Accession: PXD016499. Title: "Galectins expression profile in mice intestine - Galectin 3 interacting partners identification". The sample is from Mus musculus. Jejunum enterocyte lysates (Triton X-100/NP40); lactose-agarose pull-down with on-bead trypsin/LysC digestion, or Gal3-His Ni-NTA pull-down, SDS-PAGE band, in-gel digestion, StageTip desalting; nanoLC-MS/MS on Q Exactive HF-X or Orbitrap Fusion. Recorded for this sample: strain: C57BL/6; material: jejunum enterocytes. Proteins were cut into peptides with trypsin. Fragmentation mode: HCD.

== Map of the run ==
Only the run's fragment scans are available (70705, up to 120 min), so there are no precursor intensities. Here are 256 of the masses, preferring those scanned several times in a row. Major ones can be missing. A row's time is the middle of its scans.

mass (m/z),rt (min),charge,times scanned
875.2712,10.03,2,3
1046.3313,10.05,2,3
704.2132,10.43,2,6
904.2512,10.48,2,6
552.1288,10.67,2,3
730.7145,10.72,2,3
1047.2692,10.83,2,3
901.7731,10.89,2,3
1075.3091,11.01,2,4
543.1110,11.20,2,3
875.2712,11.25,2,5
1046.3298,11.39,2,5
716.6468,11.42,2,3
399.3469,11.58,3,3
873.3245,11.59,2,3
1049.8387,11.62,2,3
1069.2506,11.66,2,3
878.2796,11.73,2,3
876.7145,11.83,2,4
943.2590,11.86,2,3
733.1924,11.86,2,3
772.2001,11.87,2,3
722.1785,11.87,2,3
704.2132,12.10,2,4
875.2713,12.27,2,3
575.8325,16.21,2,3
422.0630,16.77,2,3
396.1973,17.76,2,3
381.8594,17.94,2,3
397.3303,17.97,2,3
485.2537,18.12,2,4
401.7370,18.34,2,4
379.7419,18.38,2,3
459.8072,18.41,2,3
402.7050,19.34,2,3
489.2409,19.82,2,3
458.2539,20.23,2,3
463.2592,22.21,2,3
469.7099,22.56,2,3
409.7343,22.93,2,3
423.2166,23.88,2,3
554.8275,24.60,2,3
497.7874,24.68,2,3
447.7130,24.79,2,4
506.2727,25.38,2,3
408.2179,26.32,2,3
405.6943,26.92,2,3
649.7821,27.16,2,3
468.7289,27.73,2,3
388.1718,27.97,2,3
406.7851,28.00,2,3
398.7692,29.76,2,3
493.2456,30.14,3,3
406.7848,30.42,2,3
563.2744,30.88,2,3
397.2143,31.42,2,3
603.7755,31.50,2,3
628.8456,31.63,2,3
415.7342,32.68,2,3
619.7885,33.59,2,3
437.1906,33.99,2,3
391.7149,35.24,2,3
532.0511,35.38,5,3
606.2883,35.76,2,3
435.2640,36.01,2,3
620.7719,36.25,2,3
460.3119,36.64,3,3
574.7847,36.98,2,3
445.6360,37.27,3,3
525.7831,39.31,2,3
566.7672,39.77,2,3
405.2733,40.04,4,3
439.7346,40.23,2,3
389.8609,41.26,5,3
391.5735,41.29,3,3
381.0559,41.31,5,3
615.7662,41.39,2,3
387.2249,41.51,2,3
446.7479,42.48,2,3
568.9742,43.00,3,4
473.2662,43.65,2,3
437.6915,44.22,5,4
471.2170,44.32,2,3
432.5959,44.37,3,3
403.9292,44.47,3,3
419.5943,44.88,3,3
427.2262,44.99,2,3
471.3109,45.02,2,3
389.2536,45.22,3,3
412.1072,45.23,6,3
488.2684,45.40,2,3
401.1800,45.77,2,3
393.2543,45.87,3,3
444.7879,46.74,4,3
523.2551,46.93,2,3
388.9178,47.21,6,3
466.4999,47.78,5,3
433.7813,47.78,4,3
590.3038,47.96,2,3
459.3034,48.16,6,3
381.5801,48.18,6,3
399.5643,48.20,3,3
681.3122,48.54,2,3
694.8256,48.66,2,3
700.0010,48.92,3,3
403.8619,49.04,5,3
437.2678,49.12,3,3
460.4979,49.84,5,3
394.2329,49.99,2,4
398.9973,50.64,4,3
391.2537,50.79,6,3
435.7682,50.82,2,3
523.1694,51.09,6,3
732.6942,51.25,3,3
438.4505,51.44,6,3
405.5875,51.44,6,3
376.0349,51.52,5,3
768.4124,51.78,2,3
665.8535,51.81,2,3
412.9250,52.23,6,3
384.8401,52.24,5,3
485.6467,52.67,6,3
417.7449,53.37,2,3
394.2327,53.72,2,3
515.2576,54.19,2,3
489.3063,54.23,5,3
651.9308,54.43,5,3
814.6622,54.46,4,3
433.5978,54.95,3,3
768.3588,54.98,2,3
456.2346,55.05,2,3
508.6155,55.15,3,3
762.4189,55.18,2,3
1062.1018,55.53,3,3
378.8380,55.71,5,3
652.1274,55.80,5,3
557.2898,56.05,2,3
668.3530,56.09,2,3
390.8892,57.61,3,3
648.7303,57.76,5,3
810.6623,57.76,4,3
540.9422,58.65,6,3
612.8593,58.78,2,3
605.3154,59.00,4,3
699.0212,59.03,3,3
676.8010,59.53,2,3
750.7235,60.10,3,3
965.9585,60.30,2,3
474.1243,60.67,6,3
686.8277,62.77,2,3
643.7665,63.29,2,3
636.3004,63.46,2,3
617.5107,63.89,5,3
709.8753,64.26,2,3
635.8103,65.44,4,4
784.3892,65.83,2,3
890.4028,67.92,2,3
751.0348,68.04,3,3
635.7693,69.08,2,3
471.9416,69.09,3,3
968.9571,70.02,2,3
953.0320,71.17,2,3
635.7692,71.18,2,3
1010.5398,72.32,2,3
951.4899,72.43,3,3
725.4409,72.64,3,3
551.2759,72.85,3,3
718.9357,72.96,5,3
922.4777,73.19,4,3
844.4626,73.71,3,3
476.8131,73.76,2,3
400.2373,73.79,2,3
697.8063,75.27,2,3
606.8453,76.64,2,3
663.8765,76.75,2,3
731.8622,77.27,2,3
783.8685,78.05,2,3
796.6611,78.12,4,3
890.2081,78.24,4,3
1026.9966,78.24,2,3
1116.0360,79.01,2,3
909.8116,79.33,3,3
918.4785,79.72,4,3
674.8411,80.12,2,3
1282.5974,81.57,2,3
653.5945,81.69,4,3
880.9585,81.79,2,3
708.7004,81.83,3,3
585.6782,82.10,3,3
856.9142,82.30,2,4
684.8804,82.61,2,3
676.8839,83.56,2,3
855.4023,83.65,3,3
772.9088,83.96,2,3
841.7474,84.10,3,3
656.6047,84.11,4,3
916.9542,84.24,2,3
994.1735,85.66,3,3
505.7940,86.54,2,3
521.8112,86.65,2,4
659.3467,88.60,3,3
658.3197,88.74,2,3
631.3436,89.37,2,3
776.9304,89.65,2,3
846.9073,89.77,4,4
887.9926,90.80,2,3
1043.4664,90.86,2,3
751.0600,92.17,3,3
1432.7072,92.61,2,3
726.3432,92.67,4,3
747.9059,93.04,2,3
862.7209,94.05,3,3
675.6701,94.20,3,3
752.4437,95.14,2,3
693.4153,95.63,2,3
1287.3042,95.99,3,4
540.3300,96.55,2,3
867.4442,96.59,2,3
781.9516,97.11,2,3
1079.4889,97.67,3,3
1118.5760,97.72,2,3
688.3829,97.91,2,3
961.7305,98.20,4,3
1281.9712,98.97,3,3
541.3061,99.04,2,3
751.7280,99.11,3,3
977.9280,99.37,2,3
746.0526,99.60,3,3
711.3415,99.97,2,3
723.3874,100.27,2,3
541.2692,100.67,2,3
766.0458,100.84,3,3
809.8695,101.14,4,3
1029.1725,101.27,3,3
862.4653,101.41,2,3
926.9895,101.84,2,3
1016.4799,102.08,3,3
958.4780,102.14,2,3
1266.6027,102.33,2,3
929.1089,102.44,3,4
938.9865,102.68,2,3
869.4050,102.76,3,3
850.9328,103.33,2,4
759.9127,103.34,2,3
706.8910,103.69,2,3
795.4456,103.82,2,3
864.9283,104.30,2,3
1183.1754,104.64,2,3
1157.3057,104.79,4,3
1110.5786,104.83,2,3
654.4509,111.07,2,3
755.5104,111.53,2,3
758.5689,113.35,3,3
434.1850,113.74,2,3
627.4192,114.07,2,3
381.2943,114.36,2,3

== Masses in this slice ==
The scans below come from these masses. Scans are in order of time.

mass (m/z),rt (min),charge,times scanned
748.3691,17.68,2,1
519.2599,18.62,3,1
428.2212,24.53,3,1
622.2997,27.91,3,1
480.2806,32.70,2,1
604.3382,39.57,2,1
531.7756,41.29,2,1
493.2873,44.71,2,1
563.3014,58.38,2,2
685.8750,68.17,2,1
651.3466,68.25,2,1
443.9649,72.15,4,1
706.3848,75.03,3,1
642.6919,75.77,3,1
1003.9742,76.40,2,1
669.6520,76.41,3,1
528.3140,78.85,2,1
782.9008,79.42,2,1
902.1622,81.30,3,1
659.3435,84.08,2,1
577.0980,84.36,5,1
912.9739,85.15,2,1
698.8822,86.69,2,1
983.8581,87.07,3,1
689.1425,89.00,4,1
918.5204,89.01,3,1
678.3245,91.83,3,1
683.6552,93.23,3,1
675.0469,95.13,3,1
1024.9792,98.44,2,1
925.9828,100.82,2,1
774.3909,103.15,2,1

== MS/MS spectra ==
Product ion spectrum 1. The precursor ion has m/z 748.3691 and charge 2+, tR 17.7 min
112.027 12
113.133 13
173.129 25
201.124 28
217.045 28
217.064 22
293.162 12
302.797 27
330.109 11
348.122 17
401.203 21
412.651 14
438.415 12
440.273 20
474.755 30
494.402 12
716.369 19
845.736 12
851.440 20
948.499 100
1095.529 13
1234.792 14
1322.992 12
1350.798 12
Best match: TVAEM(ox)PPAQDHKR (0.90)
Peaks accounted for: y3 440.27, y7 851.44, y8 948.50, y8^2 474.76, y9 1095.53, b2 201.12, b4 401.20, a2 173.13, p-CH4SO^2 716.37, internal-AEM(ox)-H2O 330.11, internal-AEM(ox) 348.12

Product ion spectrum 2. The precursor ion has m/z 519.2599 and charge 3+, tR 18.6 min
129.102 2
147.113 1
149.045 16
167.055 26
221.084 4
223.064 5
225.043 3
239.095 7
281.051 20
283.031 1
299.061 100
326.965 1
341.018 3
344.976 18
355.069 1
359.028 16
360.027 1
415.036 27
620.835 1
Best match: NHSQRPATEQLM(ox)K (0.60)
Peaks accounted for: y1 147.11, y1-H2O 129.10

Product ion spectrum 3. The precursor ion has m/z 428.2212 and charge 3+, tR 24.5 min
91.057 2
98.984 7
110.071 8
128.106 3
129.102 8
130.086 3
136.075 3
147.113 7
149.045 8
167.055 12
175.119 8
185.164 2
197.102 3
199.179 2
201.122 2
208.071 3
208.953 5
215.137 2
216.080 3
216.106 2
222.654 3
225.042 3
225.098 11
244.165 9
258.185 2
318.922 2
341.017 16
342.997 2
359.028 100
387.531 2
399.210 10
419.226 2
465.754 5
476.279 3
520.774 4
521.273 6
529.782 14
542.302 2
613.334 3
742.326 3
Best match: SHQEELDRLR (0.90)
Peaks accounted for: y1 175.12, y3^2 222.65, y7^2 465.75, y8^2 529.78, y9^3 399.21, b2 225.10, y4-NH3 542.30, y8-H2O^2 520.77, y8-NH3^2 521.27, a2 197.10, immonium H 110.07

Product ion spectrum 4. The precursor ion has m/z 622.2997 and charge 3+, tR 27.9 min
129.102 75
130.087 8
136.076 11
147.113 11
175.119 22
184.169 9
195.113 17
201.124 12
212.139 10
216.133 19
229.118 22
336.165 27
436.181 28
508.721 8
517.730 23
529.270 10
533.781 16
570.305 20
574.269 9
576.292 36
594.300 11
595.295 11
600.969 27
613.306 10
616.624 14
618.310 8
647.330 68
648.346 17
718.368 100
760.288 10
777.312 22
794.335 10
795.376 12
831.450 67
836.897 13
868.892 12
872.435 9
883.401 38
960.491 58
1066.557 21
Best match: KM(ox)EENEKELAAC(cam)QLR (0.99)
Peaks accounted for: y1 175.12, y4 576.29, y5 647.33, y6 718.37, y7 831.45, y8 960.49, y13^2 795.38, y14^2 868.89, b6 777.31, b8^2 517.73, b9^2 574.27, b2-CH4SO 212.14, b6-NH3 760.29, b8-H2O^2 508.72, b14-H2O^2 836.90, p-CH4SO^3 600.97, p-NH3^3 616.62

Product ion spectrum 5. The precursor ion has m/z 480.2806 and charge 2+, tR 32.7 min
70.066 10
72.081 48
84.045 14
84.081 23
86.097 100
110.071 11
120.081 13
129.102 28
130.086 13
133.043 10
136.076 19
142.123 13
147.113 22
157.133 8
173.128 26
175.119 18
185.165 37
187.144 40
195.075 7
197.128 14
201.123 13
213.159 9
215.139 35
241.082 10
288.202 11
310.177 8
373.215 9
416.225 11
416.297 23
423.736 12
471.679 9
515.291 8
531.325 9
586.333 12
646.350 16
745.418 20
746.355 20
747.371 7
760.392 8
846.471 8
Best match: LTVDDIRK (0.99)
Peaks accounted for: y1 147.11, y3 416.30, y4 531.33, y5 646.35, y6 745.42, y6^2 373.22, y7 846.47, y7^2 423.74, b2 215.14, y1-H2O 129.10, y1-NH3 130.09, b2-H2O 197.13, a2 187.14, internal-TV-CO 173.13, internal-TV 201.12, immonium V 72.08, immonium K-NH3 84.08, immonium L/I 86.10
Probably co-isolated: VLC(cam)AVSGPR, charge 2, m/z 479.76; its peaks: y1 175.12, b2 213.16, y4 416.23, y5 515.29, y6 586.33, y7 746.36

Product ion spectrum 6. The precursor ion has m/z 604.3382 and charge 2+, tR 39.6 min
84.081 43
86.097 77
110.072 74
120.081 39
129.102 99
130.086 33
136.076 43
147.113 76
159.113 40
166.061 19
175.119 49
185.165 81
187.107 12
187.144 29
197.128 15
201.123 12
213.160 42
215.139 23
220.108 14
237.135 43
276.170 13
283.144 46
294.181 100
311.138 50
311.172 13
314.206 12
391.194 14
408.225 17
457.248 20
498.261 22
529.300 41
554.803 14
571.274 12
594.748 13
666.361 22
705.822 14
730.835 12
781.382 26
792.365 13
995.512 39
Best match: VLTLDHPDAVK (0.99)
Peaks accounted for: y1 147.11, y5 529.30, y6 666.36, y7 781.38, y7^2 391.19, y9 995.51, y9^2 498.26, y10^2 554.80, b2 213.16, b3 314.21, y1-H2O 129.10, y1-NH3 130.09, a2 185.17, internal-LT-CO 187.14, internal-LT-H2O 197.13, internal-LT 215.14, immonium K-NH3 84.08, immonium L/I 86.10, immonium H 110.07

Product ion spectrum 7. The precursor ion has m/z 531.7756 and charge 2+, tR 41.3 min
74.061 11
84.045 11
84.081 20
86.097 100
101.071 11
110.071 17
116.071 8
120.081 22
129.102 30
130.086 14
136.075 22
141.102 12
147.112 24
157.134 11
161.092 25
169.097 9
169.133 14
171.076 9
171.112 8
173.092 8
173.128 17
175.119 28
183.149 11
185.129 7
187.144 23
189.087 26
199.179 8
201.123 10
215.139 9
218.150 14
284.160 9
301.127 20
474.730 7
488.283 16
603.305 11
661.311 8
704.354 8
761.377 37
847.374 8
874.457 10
Best match: TSLGTDALER (0.99)
Peaks accounted for: y1 175.12, y4 488.28, y5 603.31, y6 704.35, y7 761.38, y8 874.46, b2 189.09, b2-H2O 171.08, b3-H2O 284.16, a1 74.06, a2 161.09, internal-AL-CO 157.13, internal-LG 171.11, internal-SL-CO 173.13, internal-AL 185.13, internal-SL 201.12, immonium E-H2O 84.05, immonium L/I 86.10

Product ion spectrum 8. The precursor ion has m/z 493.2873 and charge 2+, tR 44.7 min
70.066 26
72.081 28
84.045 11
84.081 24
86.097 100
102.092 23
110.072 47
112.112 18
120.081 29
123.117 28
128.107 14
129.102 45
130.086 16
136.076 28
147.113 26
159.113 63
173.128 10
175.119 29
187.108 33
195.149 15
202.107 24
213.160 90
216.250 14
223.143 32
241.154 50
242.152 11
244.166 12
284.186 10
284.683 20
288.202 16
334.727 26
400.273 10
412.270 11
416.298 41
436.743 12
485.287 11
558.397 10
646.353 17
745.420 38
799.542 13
Relative to scan 5, the neutral mass is about 26.01 Da heavier. Recurring here: scan 5's y1, y3, y5 and y6. Shifted by that mass: scan 5's b2 to 241.15.
Best match: (+26)-LTVDDIRK (0.55)
Peaks accounted for: y1 147.11, y3 416.30, y5 646.35, y6 745.42, b2 241.15, y1-H2O 129.10, y1-NH3 130.09, b2-H2O 223.14, a1 112.11, a2 213.16, immonium V 72.08, immonium K-NH3 84.08, immonium L/I 86.10

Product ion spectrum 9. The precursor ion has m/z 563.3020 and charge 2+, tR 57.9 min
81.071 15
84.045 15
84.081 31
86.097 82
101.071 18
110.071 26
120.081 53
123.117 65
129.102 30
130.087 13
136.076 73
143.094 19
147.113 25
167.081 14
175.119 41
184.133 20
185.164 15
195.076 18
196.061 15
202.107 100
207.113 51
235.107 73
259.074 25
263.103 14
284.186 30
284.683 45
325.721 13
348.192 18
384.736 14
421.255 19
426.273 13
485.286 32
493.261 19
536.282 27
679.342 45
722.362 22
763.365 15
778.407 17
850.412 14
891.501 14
Best match: YALVWGTSTK (0.99)
Peaks accounted for: y1 147.11, y5 493.26, y6 679.34, y7 778.41, y8 891.50, b2 235.11, b3 348.19, y1-H2O 129.10, y1-NH3 130.09, a2 207.11, immonium K-NH3 84.08, immonium L/I 86.10, immonium Y 136.08

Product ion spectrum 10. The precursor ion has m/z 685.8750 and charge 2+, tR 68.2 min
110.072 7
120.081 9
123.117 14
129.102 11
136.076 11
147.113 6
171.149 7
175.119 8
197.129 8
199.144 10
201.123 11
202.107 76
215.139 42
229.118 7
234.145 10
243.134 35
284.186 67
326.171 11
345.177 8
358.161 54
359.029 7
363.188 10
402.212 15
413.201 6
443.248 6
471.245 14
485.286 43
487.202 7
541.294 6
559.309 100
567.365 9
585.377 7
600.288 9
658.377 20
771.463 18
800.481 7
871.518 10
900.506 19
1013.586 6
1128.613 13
Best match: IEDLELVPVESK (0.99)
Peaks accounted for: y1 147.11, y2 234.15, y3 363.19, y5 559.31, y6 658.38, y7 771.46, y8 900.51, y9 1013.59, y10 1128.61, b2 243.13, b3 358.16, b4 471.25, b5 600.29, y1-H2O 129.10, y3-H2O 345.18, y5-H2O 541.29, a2 215.14, a4 443.25, internal-VP 197.13, internal-DL-CO 201.12, internal-DL 229.12, internal-PVE 326.17, internal-PVES 413.20, internal-EDLE 487.20

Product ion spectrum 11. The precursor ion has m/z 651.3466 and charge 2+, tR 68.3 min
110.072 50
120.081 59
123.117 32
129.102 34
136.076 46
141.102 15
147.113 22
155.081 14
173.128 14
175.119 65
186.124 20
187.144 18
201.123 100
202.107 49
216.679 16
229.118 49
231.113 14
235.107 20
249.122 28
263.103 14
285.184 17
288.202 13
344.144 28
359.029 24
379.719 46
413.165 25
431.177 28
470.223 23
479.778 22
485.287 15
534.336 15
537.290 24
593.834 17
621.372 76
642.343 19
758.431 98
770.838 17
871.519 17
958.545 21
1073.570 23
Best match: DLDSLHSFVLR (0.99)
Peaks accounted for: y1 175.12, y2 288.20, y4 534.34, y5 621.37, y6 758.43, y6^2 379.72, y7 871.52, y8 958.55, y8^2 479.78, y9 1073.57, y9^2 537.29, y10^2 593.83, b2 229.12, b3 344.14, b4 431.18, b4-H2O 413.17, a2 201.12, p-H2O^2 642.34, internal-SF 235.11, immonium H 110.07, immonium F 120.08

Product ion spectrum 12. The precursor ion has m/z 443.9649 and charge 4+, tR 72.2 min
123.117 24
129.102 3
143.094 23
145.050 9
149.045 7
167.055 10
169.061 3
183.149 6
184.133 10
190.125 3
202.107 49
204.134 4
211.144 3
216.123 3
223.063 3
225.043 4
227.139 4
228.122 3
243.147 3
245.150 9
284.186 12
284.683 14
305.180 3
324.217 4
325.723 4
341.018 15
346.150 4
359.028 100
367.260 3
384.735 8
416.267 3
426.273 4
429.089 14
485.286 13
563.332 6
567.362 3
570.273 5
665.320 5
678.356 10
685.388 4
Best match: EGGSIPVTLTFQEATGK + a calcium ion in place of two protons (+37.947 Da) (site open) (0.25)
Peaks accounted for: y2 204.13, y3 305.18, y12^2 665.32, y1-H2O 129.10, b2-H2O 169.06

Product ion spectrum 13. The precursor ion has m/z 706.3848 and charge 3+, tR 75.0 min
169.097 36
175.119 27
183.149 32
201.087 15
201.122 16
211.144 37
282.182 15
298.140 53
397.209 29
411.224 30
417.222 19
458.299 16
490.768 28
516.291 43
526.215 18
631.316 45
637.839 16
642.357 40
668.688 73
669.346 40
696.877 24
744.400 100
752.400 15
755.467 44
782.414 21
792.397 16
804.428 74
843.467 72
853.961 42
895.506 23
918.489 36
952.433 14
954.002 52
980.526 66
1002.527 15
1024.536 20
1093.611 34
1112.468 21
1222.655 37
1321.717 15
Best match: LPAEVSQAVELHVLDVAGNR (0.99)
Peaks accounted for: y1 175.12, y4 417.22, y5 516.29, y6 631.32, y7 744.40, y8 843.47, y9 980.53, y9^2 490.77, y10 1093.61, y11 1222.66, y12 1321.72, y13^2 696.88, y15^2 804.43, y16^2 853.96, y17^2 918.49, y18^2 954.00, y19^2 1002.53, y19^3 668.69, b2 211.14, b3 282.18, b4 411.22, b10 1024.54, b12^2 637.84, y14-NH3^2 752.40, a2 183.15, internal-PA 169.10, internal-AE 201.09, internal-PAE 298.14, internal-PAEV 397.21

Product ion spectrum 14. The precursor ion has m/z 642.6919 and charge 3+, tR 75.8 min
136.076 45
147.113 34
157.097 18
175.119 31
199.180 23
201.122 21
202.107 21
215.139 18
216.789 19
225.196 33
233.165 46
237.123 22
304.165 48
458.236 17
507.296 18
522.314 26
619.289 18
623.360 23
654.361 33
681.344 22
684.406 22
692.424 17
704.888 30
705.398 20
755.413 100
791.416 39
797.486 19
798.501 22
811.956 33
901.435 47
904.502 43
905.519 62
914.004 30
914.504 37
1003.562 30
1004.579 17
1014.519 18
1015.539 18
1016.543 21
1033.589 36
Best match: VGFITYNKVLHFFNVK (0.99)
Peaks accounted for: y1 147.11, y4 507.30, y5 654.36, y6 791.42, y7 904.50, y8 1003.56, y10^2 623.36, y11^2 704.89, y12^2 755.41, y13^2 811.96, y15^2 914.00, b2 157.10, b3 304.17, internal-IT 215.14, immonium Y 136.08, y15^2+i 914.50

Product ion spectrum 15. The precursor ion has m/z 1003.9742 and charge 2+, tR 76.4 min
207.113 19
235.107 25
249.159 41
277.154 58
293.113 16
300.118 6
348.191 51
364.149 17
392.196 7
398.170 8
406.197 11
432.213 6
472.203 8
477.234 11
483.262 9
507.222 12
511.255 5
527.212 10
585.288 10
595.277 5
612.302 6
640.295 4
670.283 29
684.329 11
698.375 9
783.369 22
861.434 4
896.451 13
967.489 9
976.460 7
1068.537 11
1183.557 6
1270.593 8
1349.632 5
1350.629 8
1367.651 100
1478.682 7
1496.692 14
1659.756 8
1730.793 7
Best match: LYAYEPSDTALLYDNMK (0.99)
Peaks accounted for: y3 392.20, y4 507.22, y5 670.28, y6 783.37, y7 896.45, y8 967.49, y9 1068.54, y10 1183.56, y11 1270.59, y12 1367.65, y12^2 684.33, y13 1496.69, y14 1659.76, y15 1730.79, b2 277.15, b3 348.19, b4 511.26, b5 640.30, y12-H2O 1349.63, y12-NH3 1350.63, y13-H2O 1478.68, a2 249.16, a4 483.26, a5 612.30, internal-YA-CO 207.11, internal-YA 235.11, internal-YE 293.11, internal-PSD 300.12, internal-AYE 364.15, internal-YAY 398.17, internal-PSDTA 472.20, internal-YAYE 527.21, internal-PSDTAL 585.29

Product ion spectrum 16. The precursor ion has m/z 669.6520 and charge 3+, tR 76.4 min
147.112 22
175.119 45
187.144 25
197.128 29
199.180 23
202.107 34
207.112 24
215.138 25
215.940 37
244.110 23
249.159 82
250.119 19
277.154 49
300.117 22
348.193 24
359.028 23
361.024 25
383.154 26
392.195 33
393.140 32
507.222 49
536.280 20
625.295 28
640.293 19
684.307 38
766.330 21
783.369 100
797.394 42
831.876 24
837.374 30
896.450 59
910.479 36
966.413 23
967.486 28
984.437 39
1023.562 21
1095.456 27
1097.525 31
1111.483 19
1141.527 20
Same neutral mass as scan 15, at another charge and at about the same time. Shared peaks include that scan's b2, b3, b5, y3, y4, y6, y7 and y8.
Best match: LYAYEPSDTALLYDNMK (0.99)
Peaks accounted for: y1 147.11, y3 392.20, y4 507.22, y6 783.37, y7 896.45, y8 967.49, b2 277.15, b3 348.19, b5 640.29, b10 1111.48, y6-NH3 766.33, a2 249.16, internal-PSD 300.12, internal-YDN 393.14

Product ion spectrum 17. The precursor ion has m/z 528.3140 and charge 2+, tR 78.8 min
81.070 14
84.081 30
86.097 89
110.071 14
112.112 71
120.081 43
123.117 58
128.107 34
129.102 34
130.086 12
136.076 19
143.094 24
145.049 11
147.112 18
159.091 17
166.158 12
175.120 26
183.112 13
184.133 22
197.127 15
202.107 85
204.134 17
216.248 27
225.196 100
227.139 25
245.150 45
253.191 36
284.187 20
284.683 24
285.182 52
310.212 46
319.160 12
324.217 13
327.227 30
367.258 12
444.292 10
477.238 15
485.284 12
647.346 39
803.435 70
Best match: (+26)-ILGVGISTGGR (0.80)
Peaks accounted for: y1 175.12, y5 477.24, y7 647.35, y9 803.44, b2 253.19, b3 310.21, a1 112.11, a2 225.20, immonium L/I 86.10

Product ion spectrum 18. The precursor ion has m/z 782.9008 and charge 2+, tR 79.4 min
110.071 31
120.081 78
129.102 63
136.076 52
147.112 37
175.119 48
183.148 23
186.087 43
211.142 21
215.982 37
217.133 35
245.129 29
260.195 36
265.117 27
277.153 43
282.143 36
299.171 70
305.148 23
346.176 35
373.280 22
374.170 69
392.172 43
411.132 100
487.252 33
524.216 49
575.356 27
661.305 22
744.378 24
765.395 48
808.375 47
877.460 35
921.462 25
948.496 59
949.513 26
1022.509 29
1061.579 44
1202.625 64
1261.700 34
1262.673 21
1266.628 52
Best match: QGLPFTIFQGGM(ox)PR (0.99)
Peaks accounted for: y1 175.12, y6 661.31, y7 808.38, y8 921.46, y9 1022.51, y11 1266.63, b2 186.09, b3 299.17, y7-CH4SO 744.38, y11-CH4SO 1202.63, b3-NH3 282.14, internal-PFT 346.18, immonium F 120.08

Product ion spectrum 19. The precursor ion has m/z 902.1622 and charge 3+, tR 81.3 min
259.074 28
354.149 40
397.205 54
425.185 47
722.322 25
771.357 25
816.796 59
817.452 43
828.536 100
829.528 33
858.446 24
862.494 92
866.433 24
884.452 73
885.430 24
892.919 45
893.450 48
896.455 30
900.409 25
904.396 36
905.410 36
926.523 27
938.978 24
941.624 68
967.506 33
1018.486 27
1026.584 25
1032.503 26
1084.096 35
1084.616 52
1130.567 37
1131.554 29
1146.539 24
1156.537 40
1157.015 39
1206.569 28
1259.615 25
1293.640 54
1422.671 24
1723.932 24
Best match: C(pyrocam)IPALDSLKPANEDQKIGIEIIKR (0.40)
Peaks accounted for: y7 828.54, y8 941.62, y15^2 862.49, y16^2 926.52, y18^2 1026.58, y19^2 1084.10, y22^3 816.80, b3 354.15, b4 425.19, b17^2 938.98, b18^2 967.51, b7-H2O 722.32

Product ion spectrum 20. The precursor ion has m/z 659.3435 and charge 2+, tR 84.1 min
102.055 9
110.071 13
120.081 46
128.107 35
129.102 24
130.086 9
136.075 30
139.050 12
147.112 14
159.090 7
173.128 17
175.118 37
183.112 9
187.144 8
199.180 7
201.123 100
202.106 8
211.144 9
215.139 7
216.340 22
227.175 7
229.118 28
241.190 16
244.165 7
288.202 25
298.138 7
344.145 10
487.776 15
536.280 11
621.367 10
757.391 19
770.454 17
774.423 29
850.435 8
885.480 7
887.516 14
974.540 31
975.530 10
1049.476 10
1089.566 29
Relative to scan 11, the neutral mass is about 15.99 Da heavier. The peaks in common include that scan's b2, b3, y1, y2 and y5. Moved by the same mass, divided by the ion's charge: scan 11's y6 to 774.42, y7 to 887.52, y8 to 974.54, y8^2 to 487.78, y9 to 1089.57.
Best match: DLDSLH(ox)SFVLR (0.90)
Peaks accounted for: y1 175.12, y2 288.20, y5 621.37, y6 774.42, y7 887.52, y8 974.54, y8^2 487.78, y9 1089.57, b2 229.12, b3 344.15, y6-NH3 757.39, y9-H2O^2 536.28, a2 201.12, immonium H 110.07, immonium F 120.08

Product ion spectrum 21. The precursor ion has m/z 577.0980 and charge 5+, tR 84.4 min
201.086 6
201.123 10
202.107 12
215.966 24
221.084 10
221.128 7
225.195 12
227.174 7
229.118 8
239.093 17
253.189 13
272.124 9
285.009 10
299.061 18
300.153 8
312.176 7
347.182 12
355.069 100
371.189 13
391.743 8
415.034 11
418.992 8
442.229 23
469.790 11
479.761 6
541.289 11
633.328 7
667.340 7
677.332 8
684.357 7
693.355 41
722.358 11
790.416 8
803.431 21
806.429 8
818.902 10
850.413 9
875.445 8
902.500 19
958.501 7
Best match: AAEVAVQSGATFITHLFNAM(ox)LPFHHR (0.90)
Peaks accounted for: y2 312.18, y5 693.36, y5^2 347.18, y6 806.43, y13^2 818.90, y14^2 875.45, b3 272.12, b4 371.19, b5 442.23, b6 541.29, b16-NH3^2 790.42, internal-AEV 300.15

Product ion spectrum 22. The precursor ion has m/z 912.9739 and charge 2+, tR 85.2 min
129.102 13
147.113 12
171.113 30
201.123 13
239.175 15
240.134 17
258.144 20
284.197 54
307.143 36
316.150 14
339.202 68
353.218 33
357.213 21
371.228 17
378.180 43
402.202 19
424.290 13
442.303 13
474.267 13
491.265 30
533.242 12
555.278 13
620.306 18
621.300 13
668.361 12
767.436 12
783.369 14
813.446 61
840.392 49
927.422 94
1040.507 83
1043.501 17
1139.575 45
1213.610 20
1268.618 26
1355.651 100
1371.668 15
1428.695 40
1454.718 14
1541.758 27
Best match: IGLSVSEVISGYEIAC(cam)K (0.99)
Peaks accounted for: y1 147.11, y2 307.14, y3 378.18, y4 491.27, y5 620.31, y6 783.37, y7 840.39, y8 927.42, y9 1040.51, y10 1139.58, y11 1268.62, y12 1355.65, y13 1454.72, y14 1541.76, b2 171.11, b3 284.20, b4 371.23, y1-H2O 129.10, b4-H2O 353.22, b7-H2O 668.36, b8-H2O 767.44, internal-LS 201.12, internal-GLS-H2O 240.13, internal-GLS 258.14, internal-VSE 316.15, internal-GLSV 357.21

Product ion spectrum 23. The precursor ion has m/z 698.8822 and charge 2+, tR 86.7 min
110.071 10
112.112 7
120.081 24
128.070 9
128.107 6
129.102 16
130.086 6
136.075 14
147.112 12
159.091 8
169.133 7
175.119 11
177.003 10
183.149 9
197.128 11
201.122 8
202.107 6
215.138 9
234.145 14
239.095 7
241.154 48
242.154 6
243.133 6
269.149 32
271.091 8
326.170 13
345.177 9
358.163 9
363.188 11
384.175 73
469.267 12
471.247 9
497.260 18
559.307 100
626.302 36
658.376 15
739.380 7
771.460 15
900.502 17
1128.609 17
Against scan 10, the neutral mass is about 26.01 Da heavier. The peaks in common include that scan's y1, y2, y3, y5, y6, y7, y8 and y10. Shifted by that mass: that scan's b2 to 269.15, b3 to 384.18, b4 to 497.26, b5 to 626.30.
Best match: (+26)-IEDLELVPVESK (0.90)
Peaks accounted for: y1 147.11, y2 234.15, y3 363.19, y5 559.31, y6 658.38, y7 771.46, y8 900.50, y10 1128.61, b2 269.15, b3 384.18, b4 497.26, b5 626.30, b6 739.38, y1-H2O 129.10, y1-NH3 130.09, y3-H2O 345.18, a1 112.11, a2 241.15, a4 469.27, internal-VP-CO 169.13, internal-VP 197.13, internal-LE-CO 215.14, internal-LE 243.13, internal-PVE 326.17, internal-DLEL 471.25

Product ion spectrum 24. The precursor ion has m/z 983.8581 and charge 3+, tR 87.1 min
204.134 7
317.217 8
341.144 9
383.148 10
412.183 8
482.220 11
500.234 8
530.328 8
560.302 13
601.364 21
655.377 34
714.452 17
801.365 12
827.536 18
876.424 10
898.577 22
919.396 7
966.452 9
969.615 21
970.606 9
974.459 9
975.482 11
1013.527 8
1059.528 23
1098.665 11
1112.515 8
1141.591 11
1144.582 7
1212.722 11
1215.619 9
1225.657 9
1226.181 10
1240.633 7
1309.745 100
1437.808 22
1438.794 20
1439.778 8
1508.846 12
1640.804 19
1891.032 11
Best match: SDPTVGSSTKVPEGVAGAPNEAALLALIER (0.90)
Peaks accounted for: y4 530.33, y5 601.36, y6 714.45, y7 827.54, y8 898.58, y9 969.62, y10 1098.67, y12 1309.75, y12^2 655.38, y14 1437.81, y15 1508.85, y19 1891.03, y25^2 1225.66, b5 500.23, b11 1059.53, b18 1640.80, b5-H2O 482.22, internal-PNE 341.14, internal-APNE 412.18

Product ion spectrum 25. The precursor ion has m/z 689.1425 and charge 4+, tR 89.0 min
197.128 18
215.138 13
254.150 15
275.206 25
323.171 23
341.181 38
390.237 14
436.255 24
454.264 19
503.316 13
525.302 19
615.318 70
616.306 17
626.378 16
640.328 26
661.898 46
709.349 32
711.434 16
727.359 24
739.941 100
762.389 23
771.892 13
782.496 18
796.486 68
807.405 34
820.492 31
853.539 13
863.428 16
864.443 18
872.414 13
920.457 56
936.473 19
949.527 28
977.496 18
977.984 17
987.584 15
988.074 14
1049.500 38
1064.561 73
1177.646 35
Best match: RPLRSTGVALSIAVGLLEGTFPNTGAR (0.90)
Peaks accounted for: y6 615.32, y7 762.39, y8 863.43, y9 920.46, y10 1049.50, b12^2 626.38, b13^2 661.90, b15^2 739.94, b16^2 796.49, b20-H2O^2 987.58, b20-NH3^2 988.07

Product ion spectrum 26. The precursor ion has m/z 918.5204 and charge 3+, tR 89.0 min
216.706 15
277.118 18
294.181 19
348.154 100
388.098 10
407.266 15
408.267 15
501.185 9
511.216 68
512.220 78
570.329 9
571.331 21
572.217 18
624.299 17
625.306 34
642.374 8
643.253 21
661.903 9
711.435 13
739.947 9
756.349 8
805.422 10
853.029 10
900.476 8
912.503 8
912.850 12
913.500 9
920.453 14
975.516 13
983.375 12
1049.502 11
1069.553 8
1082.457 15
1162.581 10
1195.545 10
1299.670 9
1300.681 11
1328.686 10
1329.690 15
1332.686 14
The same neutral mass as scan 25, at another charge and at about the same time. Shared peaks include that scan's b13^2, b15^2, y9 and y10.
Best match: RPLRSTGVALSIAVGLLEGTFPNTGAR (0.90)
Peaks accounted for: y9 920.45, y10 1049.50, y11 1162.58, y13 1332.69, b6 711.44, b13^2 661.90, b15^2 739.95, b17^2 853.03, p-H2O^3 912.50, p-NH3^3 912.85

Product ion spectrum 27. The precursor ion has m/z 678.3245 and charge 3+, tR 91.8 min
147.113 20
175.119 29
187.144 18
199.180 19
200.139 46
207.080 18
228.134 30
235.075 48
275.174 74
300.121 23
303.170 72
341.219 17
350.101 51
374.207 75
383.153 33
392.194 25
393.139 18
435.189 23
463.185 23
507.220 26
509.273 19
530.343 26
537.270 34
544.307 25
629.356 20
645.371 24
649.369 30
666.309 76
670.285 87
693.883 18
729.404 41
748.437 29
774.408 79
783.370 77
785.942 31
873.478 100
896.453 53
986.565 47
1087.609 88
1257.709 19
Compared with scan 16, the neutral mass is about 26.02 Da heavier. The peaks in common include that scan's y1, y3, y4, y6 and y7. Shifted by that mass: that scan's b2 to 303.17, b3 to 374.21, b5 to 666.31.
Best match: (+26)-LYAYEPSDTALLYDNMK (0.90)
Peaks accounted for: y1 147.11, y3 392.19, y4 507.22, y5 670.29, y6 783.37, y7 896.45, b2 303.17, b3 374.21, b4 537.27, b5 666.31, a2 275.17, a4 509.27, internal-PSD 300.12, internal-YDN 393.14

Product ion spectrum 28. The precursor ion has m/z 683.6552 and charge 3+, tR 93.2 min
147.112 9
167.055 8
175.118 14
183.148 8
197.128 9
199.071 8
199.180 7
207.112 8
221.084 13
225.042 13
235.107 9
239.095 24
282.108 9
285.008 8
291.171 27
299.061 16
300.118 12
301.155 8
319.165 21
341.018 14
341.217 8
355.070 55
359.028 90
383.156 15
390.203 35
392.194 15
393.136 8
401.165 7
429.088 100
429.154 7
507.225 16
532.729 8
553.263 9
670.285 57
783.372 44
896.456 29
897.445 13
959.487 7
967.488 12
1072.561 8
Relative to scan 16, the neutral mass is about 42.01 Da heavier. Recurring here: that scan's y1, y3, y4, y6, y7 and y8. Shifted by that mass: scan 16's b2 to 319.17, b3 to 390.20.
Best match: (ac)-LYAYEPSDTALLYDNMK (0.85)
Peaks accounted for: y1 147.11, y3 392.19, y4 507.23, y5 670.29, y6 783.37, y7 896.46, y8 967.49, b2 319.17, b3 390.20, b4 553.26, b2-H2O 301.16, a2 291.17, internal-PSD-H2O 282.11, internal-PSD 300.12, internal-PSDT 401.17

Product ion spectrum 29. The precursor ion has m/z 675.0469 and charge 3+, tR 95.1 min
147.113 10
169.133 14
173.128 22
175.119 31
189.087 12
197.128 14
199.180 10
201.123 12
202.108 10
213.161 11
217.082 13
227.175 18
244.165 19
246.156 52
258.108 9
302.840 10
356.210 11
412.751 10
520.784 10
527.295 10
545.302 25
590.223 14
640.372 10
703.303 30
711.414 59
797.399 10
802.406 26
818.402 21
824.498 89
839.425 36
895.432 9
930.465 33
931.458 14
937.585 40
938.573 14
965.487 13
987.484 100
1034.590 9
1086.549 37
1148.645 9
Best match: KGGGNLLAIIVGGAQEALDAR (0.99)
Peaks accounted for: y1 175.12, y2 246.16, y5 545.30, y7 802.41, y9 930.47, y10 987.48, y11 1086.55, b6 527.30, b7 640.37, b8 711.41, b8^2 356.21, b9 824.50, b9^2 412.75, b10 937.59, internal-LL-CO 199.18, internal-IV 213.16, internal-LL 227.18, internal-QE 258.11

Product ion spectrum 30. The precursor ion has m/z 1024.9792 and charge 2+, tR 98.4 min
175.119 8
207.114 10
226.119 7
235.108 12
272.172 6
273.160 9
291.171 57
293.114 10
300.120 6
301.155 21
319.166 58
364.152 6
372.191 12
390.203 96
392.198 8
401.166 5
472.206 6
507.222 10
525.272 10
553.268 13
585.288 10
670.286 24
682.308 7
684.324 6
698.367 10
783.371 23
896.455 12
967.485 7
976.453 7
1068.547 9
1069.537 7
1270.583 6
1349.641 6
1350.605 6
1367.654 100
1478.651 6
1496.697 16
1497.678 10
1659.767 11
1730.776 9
The same neutral mass as scan 28, at another charge, but 5 min later. Recurring here: that scan's b3, b4, y3, y4, y5, y6, y7 and y8.
Best match: (ac)-LYAYEPSDTALLYDNMK (0.80)
Peaks accounted for: y3 392.20, y4 507.22, y5 670.29, y6 783.37, y7 896.46, y8 967.49, y9 1068.55, y11 1270.58, y12 1367.65, y12^2 684.32, y13 1496.70, y14 1659.77, y15 1730.78, b2 319.17, b3 390.20, b4 553.27, b5 682.31, y12-H2O 1349.64, b2-H2O 301.16, b3-H2O 372.19, a2 291.17, a4 525.27, internal-YA-CO 207.11, internal-YA 235.11, internal-YE 293.11, internal-PSD 300.12, internal-AYE 364.15, internal-PSDT 401.17, internal-PSDTA 472.21, internal-PSDTAL 585.29

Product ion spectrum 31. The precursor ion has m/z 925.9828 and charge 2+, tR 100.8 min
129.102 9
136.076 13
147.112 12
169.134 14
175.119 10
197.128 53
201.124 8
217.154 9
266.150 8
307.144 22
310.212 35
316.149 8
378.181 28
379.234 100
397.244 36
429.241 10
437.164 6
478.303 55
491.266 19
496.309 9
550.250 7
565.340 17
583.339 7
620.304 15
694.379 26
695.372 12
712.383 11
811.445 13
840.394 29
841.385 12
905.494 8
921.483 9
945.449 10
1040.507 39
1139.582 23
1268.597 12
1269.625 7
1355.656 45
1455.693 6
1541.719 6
Relative to scan 22, this peptide measures about 26.02 Da heavier. Shared peaks include scan 22's y3, y4, y5, y7, y9, y10, y11 and y12. Moved by the same mass: scan 22's b2 to 197.13, b3 to 310.21, b4 to 397.24.
Best match: (+26)-IGLSVSEVISGYEIAC(cam)K (0.90)
Peaks accounted for: y1 147.11, y2 307.14, y3 378.18, y4 491.27, y5 620.30, y7 840.39, y9 1040.51, y10 1139.58, y11 1268.60, y12 1355.66, b2 197.13, b3 310.21, b4 397.24, b5 496.31, b6 583.34, b7 712.38, b8 811.45, y1-H2O 129.10, b4-H2O 379.23, b5-H2O 478.30, b6-H2O 565.34, b7-H2O 694.38, a2 169.13, internal-LS 201.12, internal-VSE 316.15, internal-SGYE 437.16, immonium Y 136.08

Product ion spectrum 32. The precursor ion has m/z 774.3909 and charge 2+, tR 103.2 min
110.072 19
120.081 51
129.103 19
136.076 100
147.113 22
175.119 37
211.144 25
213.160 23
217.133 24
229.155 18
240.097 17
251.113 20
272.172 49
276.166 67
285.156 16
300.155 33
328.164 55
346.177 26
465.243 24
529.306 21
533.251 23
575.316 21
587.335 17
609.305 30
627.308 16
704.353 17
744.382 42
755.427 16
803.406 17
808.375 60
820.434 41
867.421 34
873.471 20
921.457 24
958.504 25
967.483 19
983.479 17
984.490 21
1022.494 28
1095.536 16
Against scan 18, the neutral mass is about 17.02 Da lighter. The peaks in common include scan 18's y1, y7, y8 and y9.
Best match: (pyro)-QGLPFTIFQGGM(ox)PR (0.90)
Peaks accounted for: y1 175.12, y2 272.17, y5 533.25, y7 808.38, y8 921.46, y9 1022.49, b6 627.31, y7-CH4SO 744.38, y9-CH4SO 958.50, b6-H2O 609.31, internal-PFT-H2O 328.16, internal-PFT 346.18, immonium F 120.08

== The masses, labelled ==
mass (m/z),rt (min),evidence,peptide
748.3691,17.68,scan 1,TVAEM(ox)PPAQDHKR
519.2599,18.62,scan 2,NHSQRPATEQLM(ox)K (uncertain)
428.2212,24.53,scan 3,SHQEELDRLR
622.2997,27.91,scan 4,KM(ox)EENEKELAAC(cam)QLR
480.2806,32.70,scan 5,LTVDDIRK
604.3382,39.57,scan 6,VLTLDHPDAVK
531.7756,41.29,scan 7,TSLGTDALER
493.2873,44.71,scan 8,(+26)-LTVDDIRK (uncertain)
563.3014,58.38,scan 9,YALVWGTSTK
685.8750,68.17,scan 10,IEDLELVPVESK
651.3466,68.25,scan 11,DLDSLHSFVLR
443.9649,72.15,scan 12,EGGSIPVTLTFQEATGK + a calcium ion in place of two protons (+37.947 Da) (site open) (only a guess)
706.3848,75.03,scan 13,LPAEVSQAVELHVLDVAGNR
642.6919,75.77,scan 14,VGFITYNKVLHFFNVK
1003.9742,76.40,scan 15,LYAYEPSDTALLYDNMK
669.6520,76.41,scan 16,LYAYEPSDTALLYDNMK
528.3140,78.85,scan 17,(+26)-ILGVGISTGGR (uncertain)
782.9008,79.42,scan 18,QGLPFTIFQGGM(ox)PR
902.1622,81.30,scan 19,C(pyrocam)IPALDSLKPANEDQKIGIEIIKR (only a guess)
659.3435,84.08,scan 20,DLDSLH(ox)SFVLR
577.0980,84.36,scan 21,AAEVAVQSGATFITHLFNAM(ox)LPFHHR
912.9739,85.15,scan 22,IGLSVSEVISGYEIAC(cam)K
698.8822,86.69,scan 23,(+26)-IEDLELVPVESK
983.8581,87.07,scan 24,SDPTVGSSTKVPEGVAGAPNEAALLALIER
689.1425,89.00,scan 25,RPLRSTGVALSIAVGLLEGTFPNTGAR
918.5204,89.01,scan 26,RPLRSTGVALSIAVGLLEGTFPNTGAR
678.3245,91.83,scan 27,(+26)-LYAYEPSDTALLYDNMK
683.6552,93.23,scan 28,(ac)-LYAYEPSDTALLYDNMK
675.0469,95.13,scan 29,KGGGNLLAIIVGGAQEALDAR
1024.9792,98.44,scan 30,(ac)-LYAYEPSDTALLYDNMK (uncertain)
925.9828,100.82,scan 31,(+26)-IGLSVSEVISGYEIAC(cam)K
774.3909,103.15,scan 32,(pyro)-QGLPFTIFQGGM(ox)PR